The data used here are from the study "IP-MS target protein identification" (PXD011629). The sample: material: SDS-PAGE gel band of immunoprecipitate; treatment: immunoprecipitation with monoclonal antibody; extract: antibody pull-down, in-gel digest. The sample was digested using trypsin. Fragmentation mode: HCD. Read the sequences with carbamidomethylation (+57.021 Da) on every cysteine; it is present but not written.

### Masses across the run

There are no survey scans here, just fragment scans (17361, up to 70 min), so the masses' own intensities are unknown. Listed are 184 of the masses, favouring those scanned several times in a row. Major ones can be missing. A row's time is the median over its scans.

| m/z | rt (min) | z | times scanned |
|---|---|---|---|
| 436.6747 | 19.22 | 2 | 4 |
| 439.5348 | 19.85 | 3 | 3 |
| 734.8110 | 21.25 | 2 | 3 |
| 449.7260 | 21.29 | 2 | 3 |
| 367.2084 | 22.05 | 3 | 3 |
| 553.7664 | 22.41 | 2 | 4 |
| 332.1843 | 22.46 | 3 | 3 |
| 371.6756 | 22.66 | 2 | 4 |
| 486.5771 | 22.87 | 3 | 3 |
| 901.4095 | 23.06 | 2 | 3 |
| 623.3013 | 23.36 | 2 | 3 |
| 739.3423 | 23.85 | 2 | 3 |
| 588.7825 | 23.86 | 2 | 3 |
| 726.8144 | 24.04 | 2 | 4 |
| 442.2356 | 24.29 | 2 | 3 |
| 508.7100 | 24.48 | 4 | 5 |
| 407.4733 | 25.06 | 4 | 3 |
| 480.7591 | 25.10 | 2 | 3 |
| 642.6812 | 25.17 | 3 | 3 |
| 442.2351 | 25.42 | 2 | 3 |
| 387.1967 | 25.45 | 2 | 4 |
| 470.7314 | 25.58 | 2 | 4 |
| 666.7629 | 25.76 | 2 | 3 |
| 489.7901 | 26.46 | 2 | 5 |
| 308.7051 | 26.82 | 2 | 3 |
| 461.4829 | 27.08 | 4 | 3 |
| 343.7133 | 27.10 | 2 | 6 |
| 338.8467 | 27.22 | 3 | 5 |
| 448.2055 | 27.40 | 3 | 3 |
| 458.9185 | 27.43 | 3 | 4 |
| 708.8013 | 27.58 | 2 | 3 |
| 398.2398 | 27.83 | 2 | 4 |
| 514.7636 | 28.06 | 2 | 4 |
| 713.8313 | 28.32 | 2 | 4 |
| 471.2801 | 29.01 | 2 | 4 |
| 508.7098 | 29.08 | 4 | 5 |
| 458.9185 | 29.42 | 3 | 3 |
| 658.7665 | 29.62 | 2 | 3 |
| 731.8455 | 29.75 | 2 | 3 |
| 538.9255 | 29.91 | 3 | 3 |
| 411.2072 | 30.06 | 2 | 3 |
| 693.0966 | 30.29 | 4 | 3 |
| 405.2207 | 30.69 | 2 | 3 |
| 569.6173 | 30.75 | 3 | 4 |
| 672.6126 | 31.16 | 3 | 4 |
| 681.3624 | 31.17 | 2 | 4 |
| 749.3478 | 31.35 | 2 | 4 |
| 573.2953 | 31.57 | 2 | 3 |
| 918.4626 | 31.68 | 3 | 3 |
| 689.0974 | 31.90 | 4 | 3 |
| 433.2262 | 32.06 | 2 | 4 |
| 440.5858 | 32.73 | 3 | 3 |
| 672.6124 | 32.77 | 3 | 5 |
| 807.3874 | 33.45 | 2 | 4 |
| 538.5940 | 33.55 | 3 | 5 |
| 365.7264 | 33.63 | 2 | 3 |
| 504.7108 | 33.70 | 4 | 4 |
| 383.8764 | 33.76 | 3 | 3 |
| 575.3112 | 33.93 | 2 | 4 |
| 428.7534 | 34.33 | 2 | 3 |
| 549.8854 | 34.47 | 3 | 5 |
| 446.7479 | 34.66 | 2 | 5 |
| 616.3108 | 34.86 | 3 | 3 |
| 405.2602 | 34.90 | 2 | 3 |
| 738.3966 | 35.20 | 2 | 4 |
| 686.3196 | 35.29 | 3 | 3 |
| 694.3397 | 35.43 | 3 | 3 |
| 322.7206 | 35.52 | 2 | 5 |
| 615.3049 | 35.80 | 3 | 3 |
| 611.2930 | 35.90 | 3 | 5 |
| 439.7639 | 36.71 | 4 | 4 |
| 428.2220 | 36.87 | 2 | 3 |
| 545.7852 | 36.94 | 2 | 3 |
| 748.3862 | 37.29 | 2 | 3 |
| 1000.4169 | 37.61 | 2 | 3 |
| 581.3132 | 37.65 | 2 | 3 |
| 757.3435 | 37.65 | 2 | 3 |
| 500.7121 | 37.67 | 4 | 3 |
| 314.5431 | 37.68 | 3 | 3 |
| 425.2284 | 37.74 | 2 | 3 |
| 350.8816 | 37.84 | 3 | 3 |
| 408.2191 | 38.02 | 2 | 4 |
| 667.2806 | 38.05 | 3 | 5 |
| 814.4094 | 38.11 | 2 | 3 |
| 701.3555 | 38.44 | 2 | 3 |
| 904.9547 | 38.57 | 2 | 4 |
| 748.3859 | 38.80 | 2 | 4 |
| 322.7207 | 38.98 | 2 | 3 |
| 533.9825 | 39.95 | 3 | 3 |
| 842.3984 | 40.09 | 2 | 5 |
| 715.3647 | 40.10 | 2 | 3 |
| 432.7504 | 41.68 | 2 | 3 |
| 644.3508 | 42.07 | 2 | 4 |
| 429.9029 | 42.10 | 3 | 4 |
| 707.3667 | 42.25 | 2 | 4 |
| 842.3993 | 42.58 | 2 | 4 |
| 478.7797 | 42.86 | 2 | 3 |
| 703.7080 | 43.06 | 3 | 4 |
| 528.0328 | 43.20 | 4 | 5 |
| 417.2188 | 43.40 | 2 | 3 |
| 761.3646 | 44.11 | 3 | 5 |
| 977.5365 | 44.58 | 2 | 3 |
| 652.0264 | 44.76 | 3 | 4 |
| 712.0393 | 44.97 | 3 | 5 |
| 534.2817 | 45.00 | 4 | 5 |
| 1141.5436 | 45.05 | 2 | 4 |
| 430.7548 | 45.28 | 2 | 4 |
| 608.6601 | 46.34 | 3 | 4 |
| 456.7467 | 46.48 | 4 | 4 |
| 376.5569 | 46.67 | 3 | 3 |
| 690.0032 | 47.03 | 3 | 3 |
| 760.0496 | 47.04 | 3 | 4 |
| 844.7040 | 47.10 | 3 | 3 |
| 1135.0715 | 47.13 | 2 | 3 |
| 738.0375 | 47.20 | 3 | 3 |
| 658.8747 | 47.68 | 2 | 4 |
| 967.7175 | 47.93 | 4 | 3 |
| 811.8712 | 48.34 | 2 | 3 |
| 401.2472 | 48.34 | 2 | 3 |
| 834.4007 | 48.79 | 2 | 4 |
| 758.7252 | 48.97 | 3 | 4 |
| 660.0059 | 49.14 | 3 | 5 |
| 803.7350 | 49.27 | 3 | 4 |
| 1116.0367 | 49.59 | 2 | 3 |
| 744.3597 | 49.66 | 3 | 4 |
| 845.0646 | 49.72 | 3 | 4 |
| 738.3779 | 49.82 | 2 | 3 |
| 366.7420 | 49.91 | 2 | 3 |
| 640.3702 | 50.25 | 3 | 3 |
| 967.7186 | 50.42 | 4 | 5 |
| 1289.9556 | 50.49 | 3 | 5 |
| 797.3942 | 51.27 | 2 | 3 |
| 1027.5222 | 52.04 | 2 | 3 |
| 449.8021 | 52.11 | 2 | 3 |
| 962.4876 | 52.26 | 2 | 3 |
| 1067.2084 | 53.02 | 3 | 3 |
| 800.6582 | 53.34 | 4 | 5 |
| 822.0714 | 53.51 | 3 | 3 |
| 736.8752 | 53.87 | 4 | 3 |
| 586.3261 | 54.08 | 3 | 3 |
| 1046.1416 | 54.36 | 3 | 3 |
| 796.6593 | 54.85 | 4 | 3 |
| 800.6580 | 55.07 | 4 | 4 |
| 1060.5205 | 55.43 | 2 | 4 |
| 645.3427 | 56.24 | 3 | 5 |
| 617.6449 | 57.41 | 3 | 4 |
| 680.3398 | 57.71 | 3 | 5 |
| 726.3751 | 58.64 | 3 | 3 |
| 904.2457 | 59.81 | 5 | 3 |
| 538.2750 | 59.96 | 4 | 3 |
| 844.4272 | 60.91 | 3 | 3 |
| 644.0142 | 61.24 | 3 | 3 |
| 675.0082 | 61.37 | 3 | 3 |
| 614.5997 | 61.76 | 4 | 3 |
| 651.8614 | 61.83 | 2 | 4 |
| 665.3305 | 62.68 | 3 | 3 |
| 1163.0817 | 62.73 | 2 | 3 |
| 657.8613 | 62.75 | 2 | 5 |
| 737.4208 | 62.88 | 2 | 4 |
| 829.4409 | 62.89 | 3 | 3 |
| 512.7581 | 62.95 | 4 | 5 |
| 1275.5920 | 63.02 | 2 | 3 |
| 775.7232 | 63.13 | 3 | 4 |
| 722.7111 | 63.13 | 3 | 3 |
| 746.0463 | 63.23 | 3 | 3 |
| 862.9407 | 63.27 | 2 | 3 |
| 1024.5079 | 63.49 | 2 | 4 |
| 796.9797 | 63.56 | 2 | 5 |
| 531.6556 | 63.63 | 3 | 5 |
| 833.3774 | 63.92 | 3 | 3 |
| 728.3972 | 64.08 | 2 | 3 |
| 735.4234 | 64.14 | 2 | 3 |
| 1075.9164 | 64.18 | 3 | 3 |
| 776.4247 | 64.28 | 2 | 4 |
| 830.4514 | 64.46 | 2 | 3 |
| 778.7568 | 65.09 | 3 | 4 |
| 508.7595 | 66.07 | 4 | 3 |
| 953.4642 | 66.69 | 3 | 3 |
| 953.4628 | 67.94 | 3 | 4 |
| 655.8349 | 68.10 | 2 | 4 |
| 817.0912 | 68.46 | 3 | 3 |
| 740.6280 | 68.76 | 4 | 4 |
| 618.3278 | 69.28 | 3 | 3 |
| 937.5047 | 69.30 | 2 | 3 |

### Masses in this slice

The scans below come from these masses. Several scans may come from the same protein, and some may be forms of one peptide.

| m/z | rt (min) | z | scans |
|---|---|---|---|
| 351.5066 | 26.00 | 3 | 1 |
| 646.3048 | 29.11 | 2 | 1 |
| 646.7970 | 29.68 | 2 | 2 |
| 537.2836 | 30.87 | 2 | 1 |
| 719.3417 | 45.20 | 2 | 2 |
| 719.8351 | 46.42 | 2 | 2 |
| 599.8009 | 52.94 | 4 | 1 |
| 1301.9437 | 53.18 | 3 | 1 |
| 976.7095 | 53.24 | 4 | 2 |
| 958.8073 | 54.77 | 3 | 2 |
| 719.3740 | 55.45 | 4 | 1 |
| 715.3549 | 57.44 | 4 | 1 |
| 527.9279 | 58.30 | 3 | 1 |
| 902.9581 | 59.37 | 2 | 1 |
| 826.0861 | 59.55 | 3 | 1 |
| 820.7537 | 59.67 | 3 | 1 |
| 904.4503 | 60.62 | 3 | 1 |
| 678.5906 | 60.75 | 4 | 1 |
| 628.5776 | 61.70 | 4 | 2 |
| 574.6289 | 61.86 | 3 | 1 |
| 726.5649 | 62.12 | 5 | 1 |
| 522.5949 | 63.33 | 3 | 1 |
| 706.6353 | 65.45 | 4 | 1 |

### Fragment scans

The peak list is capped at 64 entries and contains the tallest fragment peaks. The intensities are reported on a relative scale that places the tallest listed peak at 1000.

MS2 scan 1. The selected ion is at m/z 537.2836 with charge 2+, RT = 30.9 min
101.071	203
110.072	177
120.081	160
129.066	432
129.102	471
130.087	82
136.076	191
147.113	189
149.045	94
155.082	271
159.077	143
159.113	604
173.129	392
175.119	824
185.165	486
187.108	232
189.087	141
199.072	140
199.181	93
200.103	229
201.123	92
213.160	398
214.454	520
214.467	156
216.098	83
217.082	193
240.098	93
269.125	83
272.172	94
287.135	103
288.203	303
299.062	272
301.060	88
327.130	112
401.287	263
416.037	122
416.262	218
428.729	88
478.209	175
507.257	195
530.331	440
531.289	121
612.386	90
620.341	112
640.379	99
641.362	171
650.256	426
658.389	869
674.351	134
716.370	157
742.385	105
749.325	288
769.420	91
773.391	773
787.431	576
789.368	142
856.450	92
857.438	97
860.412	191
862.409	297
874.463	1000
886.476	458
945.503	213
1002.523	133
Putative peptide: AGASEQELLR
Conf.: 0.99
Fragment ions: y7+ = 874.463 | y5+ = 658.389 | y1+ = 175.119 | y6+ = 787.431 | y4+ = 530.331 | b2+ = 129.066 | y2+ = 288.203 | y3+ = 401.287 | b3+ = 200.103 | y8+ = 945.503 | a2+ = 101.071 | y5-NH3+ = 641.362 | y9+ = 1002.523 | b4+ = 287.135 | y5-H2O+ = 640.379 | y7-NH3+ = 857.438 | y7-H2O+ = 856.450 | y6-H2O+ = 769.420 | y7-H2O++ = 428.729 | internal GAS = 216.098 | b4-H2O+ = 269.125

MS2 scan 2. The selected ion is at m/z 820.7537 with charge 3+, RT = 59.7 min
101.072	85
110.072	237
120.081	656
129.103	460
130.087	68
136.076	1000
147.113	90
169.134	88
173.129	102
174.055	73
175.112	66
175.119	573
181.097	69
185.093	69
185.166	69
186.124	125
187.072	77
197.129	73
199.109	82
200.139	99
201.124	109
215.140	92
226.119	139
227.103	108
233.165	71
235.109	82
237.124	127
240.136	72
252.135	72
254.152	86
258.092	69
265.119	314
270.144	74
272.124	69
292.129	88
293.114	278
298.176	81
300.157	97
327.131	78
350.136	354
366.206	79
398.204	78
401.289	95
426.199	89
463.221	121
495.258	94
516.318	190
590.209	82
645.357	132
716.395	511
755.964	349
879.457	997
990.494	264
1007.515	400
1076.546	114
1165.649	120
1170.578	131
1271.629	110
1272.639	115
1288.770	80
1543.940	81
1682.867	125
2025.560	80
Putative peptide: YEGLMGKPSILTYQYAEDLIR
Conf.: 0.99
Fragment ions: Y immonium = 136.076 | y7+ = 879.457 | y1+ = 175.119 | y6+ = 716.395 | y8+ = 1007.515 | b3+ = 350.136 | a2+ = 265.119 | b2+ = 293.114 | y8-NH3+ = 990.494 | y4+ = 516.318 | y5+ = 645.357 | y9+ = 1170.578 | internal GK = 186.124 | b4+ = 463.221 | y10+ isotope = 1272.639 | b10+ = 1076.546 | y10+ = 1271.629 | internal SI = 201.124 | internal SI-CO = 173.129 | internal EGL = 300.157 | y3+ = 401.289 | y8-H2O++ = 495.258 | internal LT = 215.140 | internal YQ = 292.129 | Q immonium = 101.072 | internal YA = 235.109 | internal PSI = 298.176 | internal EG = 187.072 | internal LT-H2O = 197.129 | internal PS = 185.093

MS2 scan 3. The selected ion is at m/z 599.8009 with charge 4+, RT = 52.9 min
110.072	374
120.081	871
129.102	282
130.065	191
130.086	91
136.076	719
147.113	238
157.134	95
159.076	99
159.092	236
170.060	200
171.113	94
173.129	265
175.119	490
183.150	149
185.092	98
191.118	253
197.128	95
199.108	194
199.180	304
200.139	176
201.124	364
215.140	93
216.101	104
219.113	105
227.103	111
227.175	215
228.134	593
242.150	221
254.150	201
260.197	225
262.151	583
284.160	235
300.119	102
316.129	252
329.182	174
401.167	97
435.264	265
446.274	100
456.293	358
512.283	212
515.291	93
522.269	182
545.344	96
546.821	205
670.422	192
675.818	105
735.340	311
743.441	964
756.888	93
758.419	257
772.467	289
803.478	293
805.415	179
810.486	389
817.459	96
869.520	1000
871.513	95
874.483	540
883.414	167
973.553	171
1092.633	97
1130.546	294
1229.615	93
Putative peptide: ASLNPSDTPPSVVNEDFLHDLK via the M+1 peak
Conf.: 0.90
Fragment ions: F immonium = 120.081 | H immonium = 110.072 | y9+ = 1130.546 | y1-H2O+ = 129.102 | y1+ = 147.113 | y2+ = 260.197 | y4+ = 512.283 | b3-H2O+ = 254.150 | y14++ = 805.415 | b9+ = 883.414 | b2+ = 159.076 | y10+ = 1229.615 | y13++ = 756.888 | y1-NH3+ = 130.086

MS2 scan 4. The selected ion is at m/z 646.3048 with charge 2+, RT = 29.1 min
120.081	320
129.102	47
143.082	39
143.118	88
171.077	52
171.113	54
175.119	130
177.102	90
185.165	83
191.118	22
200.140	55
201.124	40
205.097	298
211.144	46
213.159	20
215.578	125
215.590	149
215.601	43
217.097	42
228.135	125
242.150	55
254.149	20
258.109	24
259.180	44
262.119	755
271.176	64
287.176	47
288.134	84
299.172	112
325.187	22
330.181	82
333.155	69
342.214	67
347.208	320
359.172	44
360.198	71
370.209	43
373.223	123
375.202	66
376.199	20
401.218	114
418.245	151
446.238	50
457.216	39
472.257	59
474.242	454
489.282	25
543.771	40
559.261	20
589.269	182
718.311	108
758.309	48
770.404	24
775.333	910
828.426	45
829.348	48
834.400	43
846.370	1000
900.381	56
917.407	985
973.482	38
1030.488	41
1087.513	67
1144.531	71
Putative peptide: FGGLAAGEDNGQR
Conf.: 0.99
Fragment ions: y8+ = 846.370 | y9+ = 917.407 | y7+ = 775.333 | b3+ = 262.119 | y4+ = 474.242 | F immonium = 120.081 | a4+ = 347.208 | b2+ = 205.097 | y5+ = 589.269 | a5+ = 418.245 | y1+ = 175.119 | internal GGL = 228.135 | internal GGLA = 299.172 | y6+ = 718.311 | a2+ = 177.102 | internal GL-CO = 143.118 | y3+ = 360.198 | y12+ = 1144.531 | y11+ = 1087.513 | b4+ = 375.202 | y9-NH3+ = 900.381 | internal GLA = 242.150 | internal GL = 171.113 | b5+ = 446.238 | y7-NH3+ = 758.309 | y8-NH3+ = 829.348 | y10+ = 1030.488 | y4-NH3+ = 457.216 | internal AA = 143.082 | internal AGE = 258.109

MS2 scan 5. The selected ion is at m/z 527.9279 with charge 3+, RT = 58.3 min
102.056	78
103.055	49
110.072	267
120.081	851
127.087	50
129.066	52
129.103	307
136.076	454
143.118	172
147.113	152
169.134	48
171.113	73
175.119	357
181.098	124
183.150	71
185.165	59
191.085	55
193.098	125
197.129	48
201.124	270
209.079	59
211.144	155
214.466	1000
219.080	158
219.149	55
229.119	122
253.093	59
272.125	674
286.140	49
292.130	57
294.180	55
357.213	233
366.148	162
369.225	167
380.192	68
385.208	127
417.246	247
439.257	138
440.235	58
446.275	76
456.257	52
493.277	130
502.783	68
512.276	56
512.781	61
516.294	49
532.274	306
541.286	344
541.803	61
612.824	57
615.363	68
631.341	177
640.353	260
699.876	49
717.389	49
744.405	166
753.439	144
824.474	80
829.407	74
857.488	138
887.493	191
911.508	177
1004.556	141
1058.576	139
Putative peptide: M[Oxidation]AFPLLDM[Oxidation]VDLER
Conf.: 0.99
Fragment ions: F immonium = 120.081 | y1+ = 175.119 | y4+ = 532.274 | y3+ = 417.246 | y5+ = 631.341 | b3+ = 366.148 | b2+ = 219.080 | internal PLLD = 439.257 | E immonium = 102.056 | y7-CH4SO+ = 829.407 | a2+ = 191.085
Apparently also in the isolation window: TKDLPVTEAVFSALVTGHAR (4+), giving y4+ = 440.235 | y5+ = 541.286 | y6+ = 640.353 | y7+ = 753.439 | y8+ = 824.474 | y9+ = 911.508 | y10+ = 1058.576

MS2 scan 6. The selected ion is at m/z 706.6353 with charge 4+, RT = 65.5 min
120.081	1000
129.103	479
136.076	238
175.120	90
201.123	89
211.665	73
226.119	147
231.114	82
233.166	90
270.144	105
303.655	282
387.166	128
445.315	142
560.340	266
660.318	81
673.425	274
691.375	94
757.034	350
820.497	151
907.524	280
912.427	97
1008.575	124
Putative peptide: QFQFGHALKPQVSSIFTSFLDGLKK
Conf.: 0.90
Fragment ions: F immonium = 120.081 | y1-H2O+ = 129.103 | y8+ = 907.524 | y6+ = 673.425 | y5+ = 560.340 | y7+ = 820.497 | internal PQ = 226.119 | y4+ = 445.315 | b3-NH3+ = 387.166 | y9+ = 1008.575 | b12++ = 691.375 | internal SI = 201.123

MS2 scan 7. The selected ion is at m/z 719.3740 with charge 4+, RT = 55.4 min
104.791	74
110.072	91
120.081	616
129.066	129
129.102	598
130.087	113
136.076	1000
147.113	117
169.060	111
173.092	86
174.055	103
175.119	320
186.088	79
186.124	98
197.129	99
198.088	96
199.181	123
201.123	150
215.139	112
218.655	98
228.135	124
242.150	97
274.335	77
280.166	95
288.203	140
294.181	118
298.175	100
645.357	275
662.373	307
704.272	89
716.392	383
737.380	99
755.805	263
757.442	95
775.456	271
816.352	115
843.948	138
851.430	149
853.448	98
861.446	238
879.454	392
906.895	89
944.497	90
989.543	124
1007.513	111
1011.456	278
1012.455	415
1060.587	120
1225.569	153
Compared with scan 2, the neutral mass is about 414.23 Da heavier. The peaks in common include scan 2's y1+, y5+, y6+, y7+ and y8+.
Putative peptide: ELRYEGLM[Oxidation]GKPSILTYQYAEDLIR
Conf.: 0.90
Fragment ions: Y immonium = 136.076 | y7+ = 879.454 | y6+ = 716.392 | y1+ = 175.119 | y5+ = 645.357 | b7+ = 861.446 | y2+ = 288.203 | b15-H2O++ = 843.948 | a2+ = 215.139 | y8+ = 1007.513 | internal PSI = 298.175 | b13-NH3++ = 737.380 | internal PSI-H2O = 280.166

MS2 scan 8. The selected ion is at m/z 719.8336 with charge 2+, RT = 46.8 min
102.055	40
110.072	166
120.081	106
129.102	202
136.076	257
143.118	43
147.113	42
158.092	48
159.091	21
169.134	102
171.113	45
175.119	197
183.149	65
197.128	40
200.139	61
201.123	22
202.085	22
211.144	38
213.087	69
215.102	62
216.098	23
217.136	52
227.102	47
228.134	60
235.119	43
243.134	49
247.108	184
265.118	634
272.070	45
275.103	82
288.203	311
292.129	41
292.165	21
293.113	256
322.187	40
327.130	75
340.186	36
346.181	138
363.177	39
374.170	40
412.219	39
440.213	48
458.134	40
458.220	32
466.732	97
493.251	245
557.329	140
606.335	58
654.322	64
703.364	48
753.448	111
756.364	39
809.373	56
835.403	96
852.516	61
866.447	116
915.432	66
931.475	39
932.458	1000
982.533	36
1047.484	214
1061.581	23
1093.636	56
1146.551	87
Putative peptide: EYVDPNN[Deamidated]IFGNR
Conf.: 0.75
Close rivals: EYVDPN[Deamidated]NIFGNR - 0.25
The doubt is over which residue is modified.
Fragment ions for the leading candidate: y8+ = 932.458 | a2+ = 265.118 | Y immonium = 136.076 | b2+ = 293.113 | y4+ = 493.251 | y9+ = 1047.484 | y1+ = 175.119 | y3+ = 346.181 | F immonium = 120.081 | y8++ = 466.732 | y7+ = 835.403 | y10+ = 1146.551 | b2-H2O+ = 275.103 | internal DPN = 327.130 | internal DP = 213.087 | y8-NH3+ = 915.432 | internal VD = 215.102 | y5+ = 606.335 | internal PNN[Deamidated]I = 440.213 | y1-NH3+ = 158.092 | a1+ = 102.055 | b3-H2O+ = 374.170 | y8-NH3++ = 458.220

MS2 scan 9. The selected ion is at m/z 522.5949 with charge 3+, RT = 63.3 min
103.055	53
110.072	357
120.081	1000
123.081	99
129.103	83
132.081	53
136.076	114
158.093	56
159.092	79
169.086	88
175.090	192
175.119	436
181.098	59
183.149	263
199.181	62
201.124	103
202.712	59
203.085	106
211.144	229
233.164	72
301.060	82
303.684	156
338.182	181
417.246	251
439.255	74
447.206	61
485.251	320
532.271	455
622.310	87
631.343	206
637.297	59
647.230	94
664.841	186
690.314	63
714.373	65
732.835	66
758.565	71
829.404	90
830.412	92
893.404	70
Relative to scan 5, this peptide measures about 16.00 Da lighter. Shared peaks include that scan's y1+, y3+, y4+ and y5+. Moved by the same mass: scan 5's b2+ to 203.085.
Putative peptide: MAFPLLDM[Oxidation]VDLER
Conf.: 0.99
Fragment ions: F immonium = 120.081 | y4+ = 532.271 | y1+ = 175.119 | internal PL-CO = 183.149 | y3+ = 417.246 | internal PL = 211.144 | y5+ = 631.343 | a2+ = 175.090 | b2+ = 203.085 | y7-CH4SO+ isotope = 830.412 | y7-CH4SO+ = 829.404 | internal PLLD = 439.255 | y7+ = 893.404 | b4+ = 447.206 | y1-NH3+ = 158.093

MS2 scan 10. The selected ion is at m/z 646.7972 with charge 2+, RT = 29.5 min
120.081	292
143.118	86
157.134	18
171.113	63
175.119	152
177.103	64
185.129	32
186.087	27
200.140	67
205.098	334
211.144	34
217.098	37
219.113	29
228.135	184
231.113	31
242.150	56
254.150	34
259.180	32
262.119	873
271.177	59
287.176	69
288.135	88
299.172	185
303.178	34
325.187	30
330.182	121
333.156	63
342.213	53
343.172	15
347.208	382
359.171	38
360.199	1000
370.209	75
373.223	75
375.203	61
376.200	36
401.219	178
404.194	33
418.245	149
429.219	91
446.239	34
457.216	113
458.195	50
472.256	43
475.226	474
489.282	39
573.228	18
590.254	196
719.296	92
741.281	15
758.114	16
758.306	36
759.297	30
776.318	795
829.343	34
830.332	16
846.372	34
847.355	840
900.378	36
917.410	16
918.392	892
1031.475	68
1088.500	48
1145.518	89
Compared with scan 4, this peptide measures about 0.98 Da heavier. The peaks in common include scan 4's b2+, b3+, b4+, b5+, y1+ and y3+. Moved by the same mass: scan 4's y4+ to 475.226, y5+ to 590.254, y6+ to 719.296, y7+ to 776.318, y8+ to 847.355.
Putative peptide: FGGLAAGEDN[Deamidated]GQR
Conf.: 0.99
Fragment ions: y3+ = 360.199 | y9+ = 918.392 | b3+ = 262.119 | y8+ = 847.355 | y7+ = 776.318 | y4+ = 475.226 | a4+ = 347.208 | b2+ = 205.098 | F immonium = 120.081 | y5+ = 590.254 | internal GGLA = 299.172 | internal GGL = 228.135 | y1+ = 175.119 | a5+ = 418.245 | y4-H2O+ = 457.216 | y6+ = 719.296 | y12+ = 1145.518 | internal GL-CO = 143.118 | y10+ = 1031.475 | a2+ = 177.103 | internal GL = 171.113 | b4+ = 375.203 | internal GLA = 242.150 | y4-NH3+ = 458.195 | y11+ = 1088.500 | y7-H2O+ = 758.306 | y9-H2O+ = 900.378 | y2+ = 303.178 | y8-H2O+ = 829.343 | b5+ = 446.239 | internal LA = 185.129 | y7-NH3+ = 759.297 | internal GQ = 186.087 | internal LA-CO = 157.134 | y5-NH3+ = 573.228 | y8-NH3+ = 830.332 | y3-NH3+ = 343.172

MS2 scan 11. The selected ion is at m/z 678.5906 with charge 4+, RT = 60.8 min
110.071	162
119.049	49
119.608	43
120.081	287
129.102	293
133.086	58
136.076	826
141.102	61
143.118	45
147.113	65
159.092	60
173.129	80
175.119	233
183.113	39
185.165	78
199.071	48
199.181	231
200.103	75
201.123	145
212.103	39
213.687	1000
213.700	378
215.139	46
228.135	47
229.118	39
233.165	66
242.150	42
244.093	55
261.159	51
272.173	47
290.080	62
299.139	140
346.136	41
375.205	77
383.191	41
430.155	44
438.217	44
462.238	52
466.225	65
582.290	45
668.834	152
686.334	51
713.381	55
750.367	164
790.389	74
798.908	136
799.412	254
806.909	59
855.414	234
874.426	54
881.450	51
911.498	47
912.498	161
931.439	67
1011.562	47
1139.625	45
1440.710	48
Putative peptide: AQELSALLGCEVDADQVILSHSPMK
Conf.: 0.90
Fragment ions: y1-H2O+ = 129.102 | y7+ = 799.412 | H immonium = 110.071 | y8+ = 912.498 | y3+ = 375.205 | b2+ = 200.103 | y1+ = 147.113 | b7+ = 713.381 | y4+ = 462.238 | y6+ = 686.334 | y13+ = 1440.710 | y9+ = 1011.562 | b6-H2O+ = 582.290 | y10+ = 1139.625

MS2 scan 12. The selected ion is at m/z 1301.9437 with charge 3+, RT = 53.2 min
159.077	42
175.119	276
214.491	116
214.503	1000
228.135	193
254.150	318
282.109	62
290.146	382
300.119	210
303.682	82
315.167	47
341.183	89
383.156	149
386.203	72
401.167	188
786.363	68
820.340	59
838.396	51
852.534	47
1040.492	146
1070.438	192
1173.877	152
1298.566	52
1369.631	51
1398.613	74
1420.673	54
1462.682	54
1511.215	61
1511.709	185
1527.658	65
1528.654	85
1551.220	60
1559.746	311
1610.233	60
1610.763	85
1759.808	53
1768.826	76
Putative peptide: ASLNPSDTPPSVVNEDFLHDLKETNISYSQEADDR
Conf.: 0.90
Fragment ions: y2+ = 290.146 | b3-H2O+ = 254.150 | y27++ = 1559.746 | y1+ = 175.119 | internal PSD = 300.119 | internal LN = 228.135 | y9+ = 1070.438 | internal PSDT = 401.167 | y26++ isotope = 1511.709 | y13+ isotope = 1528.654 | y15+ = 1768.826 | y12+ = 1398.613 | b4+ = 386.203 | b8+ = 786.363 | y13+ = 1527.658 | internal PSD-H2O = 282.109 | y26++ = 1511.215 | y27-NH3++ = 1551.220 | y7+ = 820.340 | y25++ = 1462.682 | y31++ = 1759.808 | y23++ = 1369.631 | internal SLN = 315.167 | b2+ = 159.077

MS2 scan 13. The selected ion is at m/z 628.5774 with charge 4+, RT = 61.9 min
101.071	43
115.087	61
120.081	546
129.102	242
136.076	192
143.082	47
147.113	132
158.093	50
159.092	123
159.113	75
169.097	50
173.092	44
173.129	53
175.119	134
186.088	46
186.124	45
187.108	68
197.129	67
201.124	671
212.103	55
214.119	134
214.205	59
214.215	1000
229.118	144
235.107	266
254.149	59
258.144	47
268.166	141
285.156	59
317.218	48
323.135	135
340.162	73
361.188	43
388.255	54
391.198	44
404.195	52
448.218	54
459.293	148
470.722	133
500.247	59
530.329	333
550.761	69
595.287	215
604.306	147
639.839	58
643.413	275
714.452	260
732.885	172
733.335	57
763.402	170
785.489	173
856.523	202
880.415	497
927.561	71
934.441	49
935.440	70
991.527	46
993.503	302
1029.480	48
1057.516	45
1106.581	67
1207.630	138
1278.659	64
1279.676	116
Putative peptide: FKGFDPNQLSVATLLFEGDREK
Conf.: 0.99
Fragment ions: F immonium = 120.081 | y7+ = 880.415 | y8+ = 993.503 | y1-H2O+ = 129.102 | b5+ = 595.287 | y13++ = 732.885 | y5+ = 604.306 | y10+ = 1207.630 | y1+ = 147.113 | internal PNQ = 340.162 | y9+ = 1106.581 | y11+ = 1278.659 | y11++ = 639.839 | internal KGFD = 448.218 | b3-H2O++ = 158.093 | b8+ = 934.441 | y2-H2O+ = 258.144 | Q immonium = 101.071
Apparently also in the isolation window: DIGEGNLSTAAAAALAAAAVK (3+), giving b2+ = 229.118 | y3+ = 317.218 | y4+ = 388.255 | y5+ = 459.293 | y6+ = 530.329 | y7+ = 643.413 | y8+ = 714.452 | y9+ = 785.489 | y10+ = 856.523 | y11+ = 927.561 | b11+ = 1029.480

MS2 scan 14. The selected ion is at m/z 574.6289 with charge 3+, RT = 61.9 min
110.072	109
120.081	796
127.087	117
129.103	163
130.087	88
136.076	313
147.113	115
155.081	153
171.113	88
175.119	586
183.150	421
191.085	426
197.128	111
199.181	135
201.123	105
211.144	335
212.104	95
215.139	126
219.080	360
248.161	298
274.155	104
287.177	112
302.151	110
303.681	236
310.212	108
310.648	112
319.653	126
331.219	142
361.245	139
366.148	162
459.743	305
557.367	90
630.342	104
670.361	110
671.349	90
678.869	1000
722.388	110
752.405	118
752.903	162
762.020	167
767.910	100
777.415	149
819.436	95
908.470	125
Relative to scan 5, this peptide measures about 140.10 Da heavier. Recurring here: scan 5's b2+, b3+ and y1+.
Putative peptide: M[Oxidation]AFPLLDMVDLERR
Conf.: 0.99
Fragment ions: y11++ = 678.869 | F immonium = 120.081 | y1+ = 175.119 | a2+ = 191.085 | internal PL-CO = 183.150 | b2+ = 219.080 | internal PL = 211.144 | y7++ = 459.743 | b3+ = 366.148 | y12++ isotope = 752.903 | b2-CH4SO+ = 155.081 | y2+ = 331.219 | y12++ = 752.405 | y4++ = 287.177 | y5-H2O+ = 670.361 | b3-CH4SO+ = 302.151 | y10++ = 630.342

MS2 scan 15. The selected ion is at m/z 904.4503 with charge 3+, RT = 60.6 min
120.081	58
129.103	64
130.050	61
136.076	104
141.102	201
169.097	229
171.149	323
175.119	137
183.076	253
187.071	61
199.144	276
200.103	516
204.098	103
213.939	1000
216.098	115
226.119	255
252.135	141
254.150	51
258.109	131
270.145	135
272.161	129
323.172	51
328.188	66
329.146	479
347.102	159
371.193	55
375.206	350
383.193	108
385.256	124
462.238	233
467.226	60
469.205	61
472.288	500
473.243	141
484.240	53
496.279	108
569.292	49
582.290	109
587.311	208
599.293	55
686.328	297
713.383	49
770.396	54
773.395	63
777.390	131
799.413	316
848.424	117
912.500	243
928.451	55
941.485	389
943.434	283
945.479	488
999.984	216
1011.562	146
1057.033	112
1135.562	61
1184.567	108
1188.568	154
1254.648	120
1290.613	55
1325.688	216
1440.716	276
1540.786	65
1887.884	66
The same neutral mass as scan 11, at another charge and at about the same time. Shared peaks include scan 11's b7+, y3+, y4+, y6+, y7+, y8+, y9+ and y13+.
Putative peptide: AQELSALLGCEVDADQVILSHSPMK
Conf.: 0.99
Fragment ions: b2+ = 200.103 | b3+ = 329.146 | y3+ = 375.206 | y7+ = 799.413 | y6+ = 686.328 | y17++ = 943.434 | y13+ = 1440.716 | b2-NH3+ = 183.076 | y8+ = 912.500 | y4+ = 462.238 | y18++ = 999.984 | y12+ = 1325.688 | internal GCE = 347.102 | y9+ = 1011.562 | internal LSA = 272.161 | y11+ = 1254.648 | b6-H2O+ = 582.290 | y1-H2O+ = 129.103 | y21++ = 1135.562 | internal QEL = 371.193 | y5+ = 599.293 | y14++ = 770.396 | internal LSA-H2O = 254.150 | b7+ = 713.383

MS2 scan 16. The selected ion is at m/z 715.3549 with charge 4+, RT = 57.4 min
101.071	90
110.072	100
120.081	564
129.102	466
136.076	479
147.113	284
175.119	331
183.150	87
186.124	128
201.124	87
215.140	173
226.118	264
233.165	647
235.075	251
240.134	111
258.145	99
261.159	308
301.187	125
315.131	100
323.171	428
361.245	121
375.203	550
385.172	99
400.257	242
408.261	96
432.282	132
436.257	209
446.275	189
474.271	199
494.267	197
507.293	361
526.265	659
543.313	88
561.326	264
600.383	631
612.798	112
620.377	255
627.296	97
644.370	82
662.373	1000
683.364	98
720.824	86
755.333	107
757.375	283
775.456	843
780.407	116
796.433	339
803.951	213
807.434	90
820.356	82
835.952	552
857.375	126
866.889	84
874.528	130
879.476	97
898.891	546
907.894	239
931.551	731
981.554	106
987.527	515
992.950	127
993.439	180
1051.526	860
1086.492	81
Putative peptide: M[Oxidation]STGPDIHHFIMGSEGTLGVITEATIK
Conf.: 0.85
Close rivals: MSTGPDIHHFIM[Oxidation]GSEGTLGVITEATIK - 0.05
The doubt is over which residue is modified.
Fragment ions for the leading candidate: y6+ = 662.373 | y7+ = 775.456 | y9+ = 931.551 | F immonium = 120.081 | b17-H2O++ = 898.891 | y1-H2O+ = 129.102 | y1+ = 147.113 | y5+ = 561.326 | b2+ = 235.075 | b17++ = 907.894 | y4+ = 432.282 | y8+ = 874.528 | b19++ = 992.950 | b16++ = 857.375 | y3+ = 361.245 | b14-H2O++ = 755.333 | H immonium = 110.072 | y5-H2O+ = 543.313 | b13++ = 720.824
Apparently also in the isolation window: FINVPPQIALPM[Oxidation]YQQLQK (3+), giving b2+ = 261.159 | b3+ = 375.203 | b4+ = 474.271 | y5+ = 644.370 | b7+ = 796.433 | y6+ = 807.434 | y8+ = 1051.526

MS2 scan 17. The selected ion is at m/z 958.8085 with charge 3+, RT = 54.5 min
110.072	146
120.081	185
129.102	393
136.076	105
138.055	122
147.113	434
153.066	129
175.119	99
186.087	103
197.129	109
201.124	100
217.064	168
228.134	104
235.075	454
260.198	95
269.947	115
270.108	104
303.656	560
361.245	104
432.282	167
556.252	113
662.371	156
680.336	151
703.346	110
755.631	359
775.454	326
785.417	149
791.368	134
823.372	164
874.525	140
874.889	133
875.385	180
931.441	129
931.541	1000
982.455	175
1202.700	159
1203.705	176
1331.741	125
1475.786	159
Compared with scan 16, this peptide measures about 16.01 Da heavier. The peaks in common include that scan's b2+, y1+, y3+, y4+, y6+, y7+, y8+ and y9+.
Putative peptide: M[Oxidation]STGPDIHHFIM[Oxidation]GSEGTLGVITEATIK
Conf.: 0.90
Fragment ions: y9+ = 931.541 | b2+ = 235.075 | y1+ = 147.113 | y1-H2O+ = 129.102 | y7+ = 775.454 | F immonium = 120.081 | y12+ isotope = 1203.705 | b2-H2O+ = 217.064 | y4+ = 432.282 | y12+ = 1202.700 | y15+ = 1475.786 | y6+ = 662.371 | H immonium = 110.072 | y8+ = 874.525 | b8-CH4SO+ = 791.368 | y13+ = 1331.741 | internal GPD = 270.108 | y3+ = 361.245 | y2+ = 260.198

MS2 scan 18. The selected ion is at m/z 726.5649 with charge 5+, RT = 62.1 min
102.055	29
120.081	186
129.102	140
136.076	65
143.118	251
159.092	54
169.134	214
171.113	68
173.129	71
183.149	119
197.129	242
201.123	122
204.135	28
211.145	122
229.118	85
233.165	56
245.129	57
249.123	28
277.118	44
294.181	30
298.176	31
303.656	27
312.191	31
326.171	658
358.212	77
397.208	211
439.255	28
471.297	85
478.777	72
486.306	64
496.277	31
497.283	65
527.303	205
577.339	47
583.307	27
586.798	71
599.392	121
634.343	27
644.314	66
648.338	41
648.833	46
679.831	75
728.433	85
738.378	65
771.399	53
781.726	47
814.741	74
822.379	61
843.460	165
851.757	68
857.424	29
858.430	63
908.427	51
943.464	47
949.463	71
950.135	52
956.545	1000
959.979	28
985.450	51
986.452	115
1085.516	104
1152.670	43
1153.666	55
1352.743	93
Putative peptide: GISDPLTVFEQTEAAAREEILAN[Deamidated]GGSLSHHHGVGK
Conf.: 0.90
Fragment ions: a2+ = 143.118 | F immonium = 120.081 | y1-H2O+ = 129.102 | y14++ = 679.831 | y24+++ = 814.741 | y12++ = 586.798 | y27+++ = 949.463 | b2+ = 171.113 | y13++ = 644.314 | y5+ = 497.283 | y8+ = 858.430 | y7+ = 771.399 | E immonium = 102.055 | y2+ = 204.135 | b6+ = 583.307 | y6+ = 634.343

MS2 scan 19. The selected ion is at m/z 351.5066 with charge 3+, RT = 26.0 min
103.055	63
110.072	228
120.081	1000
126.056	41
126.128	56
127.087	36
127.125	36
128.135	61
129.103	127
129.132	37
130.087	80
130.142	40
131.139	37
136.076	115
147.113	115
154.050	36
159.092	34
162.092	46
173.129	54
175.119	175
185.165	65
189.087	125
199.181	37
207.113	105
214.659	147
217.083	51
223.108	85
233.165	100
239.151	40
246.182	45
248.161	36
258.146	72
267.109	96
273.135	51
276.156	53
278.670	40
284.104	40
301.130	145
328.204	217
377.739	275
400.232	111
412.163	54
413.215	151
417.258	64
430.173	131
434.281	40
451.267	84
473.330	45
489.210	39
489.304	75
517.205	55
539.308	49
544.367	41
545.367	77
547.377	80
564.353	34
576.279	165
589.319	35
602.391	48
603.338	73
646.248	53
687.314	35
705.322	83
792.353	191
Putative peptide: LFSEYHEK
Conf.: 0.99
Fragment ions: F immonium = 120.081 | H immonium = 110.072 | y6+ = 792.353 | y4+ = 576.279 | y3+ = 413.215 | internal YH = 301.130 | internal EYH = 430.173 | y1-H2O+ = 129.103 | internal SE-CO = 189.087 | Y immonium = 136.076 | y1+ = 147.113 | y3++ = 207.113 | a2+ = 233.165 | internal HE = 267.109 | y5+ = 705.322 | y1-NH3+ = 130.087 | y2-H2O+ = 258.146 | internal SEYH = 517.205 | internal EYH-H2O = 412.163 | y2+ = 276.156 | internal SE = 217.083 | internal YH-CO = 273.135 | y5-H2O+ = 687.314

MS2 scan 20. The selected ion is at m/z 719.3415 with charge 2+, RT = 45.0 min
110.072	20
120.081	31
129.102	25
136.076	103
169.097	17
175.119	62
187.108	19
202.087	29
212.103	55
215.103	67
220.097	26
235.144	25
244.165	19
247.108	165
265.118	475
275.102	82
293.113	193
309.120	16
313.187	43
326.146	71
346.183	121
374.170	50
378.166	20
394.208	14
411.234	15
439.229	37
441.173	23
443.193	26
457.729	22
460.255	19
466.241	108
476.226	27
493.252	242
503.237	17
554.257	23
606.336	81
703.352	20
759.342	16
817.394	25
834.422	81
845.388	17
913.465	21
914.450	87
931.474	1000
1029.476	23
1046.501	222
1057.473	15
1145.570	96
Putative peptide: EYVDPNNIFGNR
Conf.: 0.99
Fragment ions: y8+ = 931.474 | a2+ = 265.118 | y4+ = 493.252 | y9+ = 1046.501 | b2+ = 293.113 | y3+ = 346.183 | y8++ = 466.241 | Y immonium = 136.076 | y10+ = 1145.570 | y8-NH3+ = 914.450 | b2-H2O+ = 275.102 | y5+ = 606.336 | y7+ = 834.422 | internal PNN = 326.146 | internal VD = 215.103 | y1+ = 175.119 | internal PN = 212.103 | b3-H2O+ = 374.170 | internal PNNI = 439.229 | F immonium = 120.081 | y4-NH3+ = 476.226 | y7-NH3+ = 817.394 | internal DPNN = 441.173 | y9-NH3+ = 1029.476 | y8-NH3++ = 457.729 | y6-NH3+ = 703.352 | internal YVD = 378.166 | internal VD-CO = 187.108

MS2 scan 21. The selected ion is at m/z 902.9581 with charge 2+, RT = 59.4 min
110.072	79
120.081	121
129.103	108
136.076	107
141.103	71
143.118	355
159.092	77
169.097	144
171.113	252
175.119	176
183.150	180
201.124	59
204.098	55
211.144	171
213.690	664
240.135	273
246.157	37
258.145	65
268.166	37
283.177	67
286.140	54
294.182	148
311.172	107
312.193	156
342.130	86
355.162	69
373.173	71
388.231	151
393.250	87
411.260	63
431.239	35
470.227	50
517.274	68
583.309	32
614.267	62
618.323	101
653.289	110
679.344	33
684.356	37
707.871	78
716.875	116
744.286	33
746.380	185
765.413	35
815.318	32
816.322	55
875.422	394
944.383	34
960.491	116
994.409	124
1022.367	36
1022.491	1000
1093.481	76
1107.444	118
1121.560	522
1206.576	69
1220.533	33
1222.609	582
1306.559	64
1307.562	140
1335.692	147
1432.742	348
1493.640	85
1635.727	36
Putative peptide: GISDPLTVFEQTEAAAR
Conf.: 0.99
Fragment ions: y9+ = 1022.491 | y11+ = 1222.609 | y10+ = 1121.560 | y8+ = 875.422 | a2+ = 143.118 | y13+ = 1432.742 | b3-H2O+ = 240.135 | b2+ = 171.113 | y7+ = 746.380 | internal PL-CO = 183.150 | y1+ = 175.119 | internal PL = 211.144 | internal PLT = 312.193 | y4+ = 388.231 | internal PLT-H2O = 294.182 | y12+ = 1335.692 | F immonium = 120.081 | y13++ = 716.875 | y6+ = 618.323 | y13-H2O++ = 707.871 | b4+ = 373.173 | b4-H2O+ = 355.162 | y5+ = 517.274 | b3+ = 258.145 | internal PLTV = 411.260 | internal IS = 201.124 | b5+ = 470.227 | b7+ = 684.356 | y2+ = 246.157 | b8-H2O+ = 765.413 | b6+ = 583.309

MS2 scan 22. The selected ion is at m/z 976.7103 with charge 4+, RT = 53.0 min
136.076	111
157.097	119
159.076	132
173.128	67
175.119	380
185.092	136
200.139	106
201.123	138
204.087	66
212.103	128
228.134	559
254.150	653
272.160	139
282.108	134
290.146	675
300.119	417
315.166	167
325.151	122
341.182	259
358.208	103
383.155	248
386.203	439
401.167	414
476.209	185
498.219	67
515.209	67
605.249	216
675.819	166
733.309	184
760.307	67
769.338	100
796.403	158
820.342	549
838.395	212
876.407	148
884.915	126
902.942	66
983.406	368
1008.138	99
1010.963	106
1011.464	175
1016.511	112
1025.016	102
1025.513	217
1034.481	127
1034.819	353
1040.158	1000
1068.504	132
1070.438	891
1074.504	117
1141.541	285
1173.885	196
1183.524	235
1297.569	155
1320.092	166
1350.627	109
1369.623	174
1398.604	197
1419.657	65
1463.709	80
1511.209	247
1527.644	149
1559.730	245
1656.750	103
The same neutral mass as scan 12, in a different charge state and at about the same time. Recurring here: scan 12's y2+, y7+, y9+, y12+, y13+, y23++, y26++ and y27++.
Putative peptide: ASLNPSDTPPSVVNEDFLHDLKETNISYSQEADDR
Conf.: 0.99
Fragment ions: y27+++ = 1040.158 | y9+ = 1070.438 | y2+ = 290.146 | b3-H2O+ = 254.150 | internal LN = 228.134 | y7+ = 820.342 | b4+ = 386.203 | internal PSD = 300.119 | internal PSDT = 401.167 | y1+ = 175.119 | y8+ = 983.406 | y26++ = 1511.209 | y27++ = 1559.730 | y10+ = 1183.524 | y5+ = 605.249 | y12+ = 1398.604 | y4+ = 476.209 | y6+ = 733.309 | y17++ isotope = 1011.464 | y23++ = 1369.623 | internal SLN = 315.166 | y22++ = 1320.092 | y11+ = 1297.569 | y13+ = 1527.644 | y15-NH3++ = 876.407 | b3+ = 272.160 | internal SL = 201.123 | internal PS = 185.092 | internal PSD-H2O = 282.108 | b2+ = 159.076 | b20++ = 1068.504 | internal NP = 212.103 | y15++ = 884.915 | internal PS-CO = 157.097 | Y immonium = 136.076 | y17++ = 1010.963 | internal LN-CO = 200.139 | a4+ = 358.208 | b8-NH3+ = 769.338 | internal SL-CO = 173.128 | internal PSDTP = 498.219

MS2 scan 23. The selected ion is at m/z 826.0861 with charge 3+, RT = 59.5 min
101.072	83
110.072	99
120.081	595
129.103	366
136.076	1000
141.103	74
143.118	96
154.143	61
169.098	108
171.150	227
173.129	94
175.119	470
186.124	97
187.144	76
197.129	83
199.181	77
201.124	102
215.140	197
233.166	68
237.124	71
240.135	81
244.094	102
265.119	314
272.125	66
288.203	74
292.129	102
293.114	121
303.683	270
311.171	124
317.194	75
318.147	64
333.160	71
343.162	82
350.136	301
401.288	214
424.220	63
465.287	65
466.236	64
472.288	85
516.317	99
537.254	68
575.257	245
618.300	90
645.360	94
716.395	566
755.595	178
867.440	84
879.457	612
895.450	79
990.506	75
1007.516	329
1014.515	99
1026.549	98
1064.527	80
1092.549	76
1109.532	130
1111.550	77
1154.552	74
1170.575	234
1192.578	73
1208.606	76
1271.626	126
Against scan 2, this peptide measures about 16.00 Da heavier. The peaks in common include scan 2's y3+, y4+, y5+, y6+, y7+, y8+, y9+ and y10+. Shifted by that mass: that scan's b10+ to 1092.549.
Putative peptide: YEGLM[Oxidation]GKPSILTYQYAEDLIR
Conf.: 0.99
Fragment ions: Y immonium = 136.076 | y7+ = 879.457 | y6+ = 716.395 | y1+ = 175.119 | y8+ = 1007.516 | a2+ = 265.119 | b3+ = 350.136 | y9+ = 1170.575 | y3+ = 401.288 | internal LT = 215.140 | y10+ = 1271.626 | b2+ = 293.114 | internal YQ = 292.129 | internal SI = 201.124 | y4+ = 516.317 | internal GK = 186.124 | y5+ = 645.360 | internal SI-CO = 173.129 | Q immonium = 101.072 | internal LT-H2O = 197.129 | internal LT-CO = 187.144 | b10+ = 1092.549 | y2+ = 288.203 | internal M[Oxidation]GK = 333.160 | internal GLM[Oxidation] = 318.147

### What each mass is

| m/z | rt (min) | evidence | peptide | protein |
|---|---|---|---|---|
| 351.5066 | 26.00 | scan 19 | LFSEYHEK | HDHD5 |
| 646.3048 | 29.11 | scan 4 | FGGLAAGEDNGQR | AGPS |
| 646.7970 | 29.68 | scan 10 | FGGLAAGEDN[Deamidated]GQR | AGPS |
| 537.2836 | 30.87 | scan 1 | AGASEQELLR | MOCS1 |
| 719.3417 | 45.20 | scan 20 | EYVDPNNIFGNR | AGPS |
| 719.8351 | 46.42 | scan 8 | EYVDPNN[Deamidated]IFGNR (site uncertain) | AGPS |
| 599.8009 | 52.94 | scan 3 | ASLNPSDTPPSVVNEDFLHDLK via the M+1 peak | AGPS |
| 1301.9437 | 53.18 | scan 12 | ASLNPSDTPPSVVNEDFLHDLKETNISYSQEADDR | AGPS |
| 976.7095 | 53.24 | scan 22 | ASLNPSDTPPSVVNEDFLHDLKETNISYSQEADDR | AGPS |
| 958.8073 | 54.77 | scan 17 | M[Oxidation]STGPDIHHFIM[Oxidation]GSEGTLGVITEATIK | AGPS |
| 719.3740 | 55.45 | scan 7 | ELRYEGLM[Oxidation]GKPSILTYQYAEDLIR | HDHD5 |
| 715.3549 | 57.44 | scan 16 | M[Oxidation]STGPDIHHFIMGSEGTLGVITEATIK (site uncertain) | AGPS |
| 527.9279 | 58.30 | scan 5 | M[Oxidation]AFPLLDM[Oxidation]VDLER | HDHD5 |
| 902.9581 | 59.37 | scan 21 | GISDPLTVFEQTEAAAR | AGPS |
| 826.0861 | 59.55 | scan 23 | YEGLM[Oxidation]GKPSILTYQYAEDLIR | HDHD5 |
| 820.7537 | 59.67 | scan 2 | YEGLMGKPSILTYQYAEDLIR | HDHD5 |
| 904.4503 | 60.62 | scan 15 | AQELSALLGCEVDADQVILSHSPMK | HDHD5 |
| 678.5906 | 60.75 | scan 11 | AQELSALLGCEVDADQVILSHSPMK | HDHD5 |
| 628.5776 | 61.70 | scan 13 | FKGFDPNQLSVATLLFEGDREK | AGPS |
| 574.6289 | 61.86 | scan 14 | M[Oxidation]AFPLLDMVDLERR | HDHD5 |
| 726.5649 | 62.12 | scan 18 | GISDPLTVFEQTEAAAREEILAN[Deamidated]GGSLSHHHGVGK | AGPS |
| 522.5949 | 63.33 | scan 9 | MAFPLLDM[Oxidation]VDLER | HDHD5 |
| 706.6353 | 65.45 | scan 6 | QFQFGHALKPQVSSIFTSFLDGLKK | AGPS |

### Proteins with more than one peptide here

- Scans 2, 5, 7, 9, 11, 14, 15, 19 and 23: 6 peptides of Haloacid dehalogenase-like hydrolase domain-containing 5 (HDHD5, Q9BXW7, Homo sapiens). These scans cover residues 100-132, 162-175 and 270-293 of its 423 residues.
- Scans 3, 4, 6, 8, 10, 12, 13, 16, 17, 18, 20, 21 and 22: 9 peptides of Alkyldihydroxyacetonephosphate synthase, peroxisomal (AGPS, O00116, Homo sapiens). These scans cover residues 148-182, 354-380, 425-449, 455-476, 491-503, 587-621 and 644-655 of its 658 residues.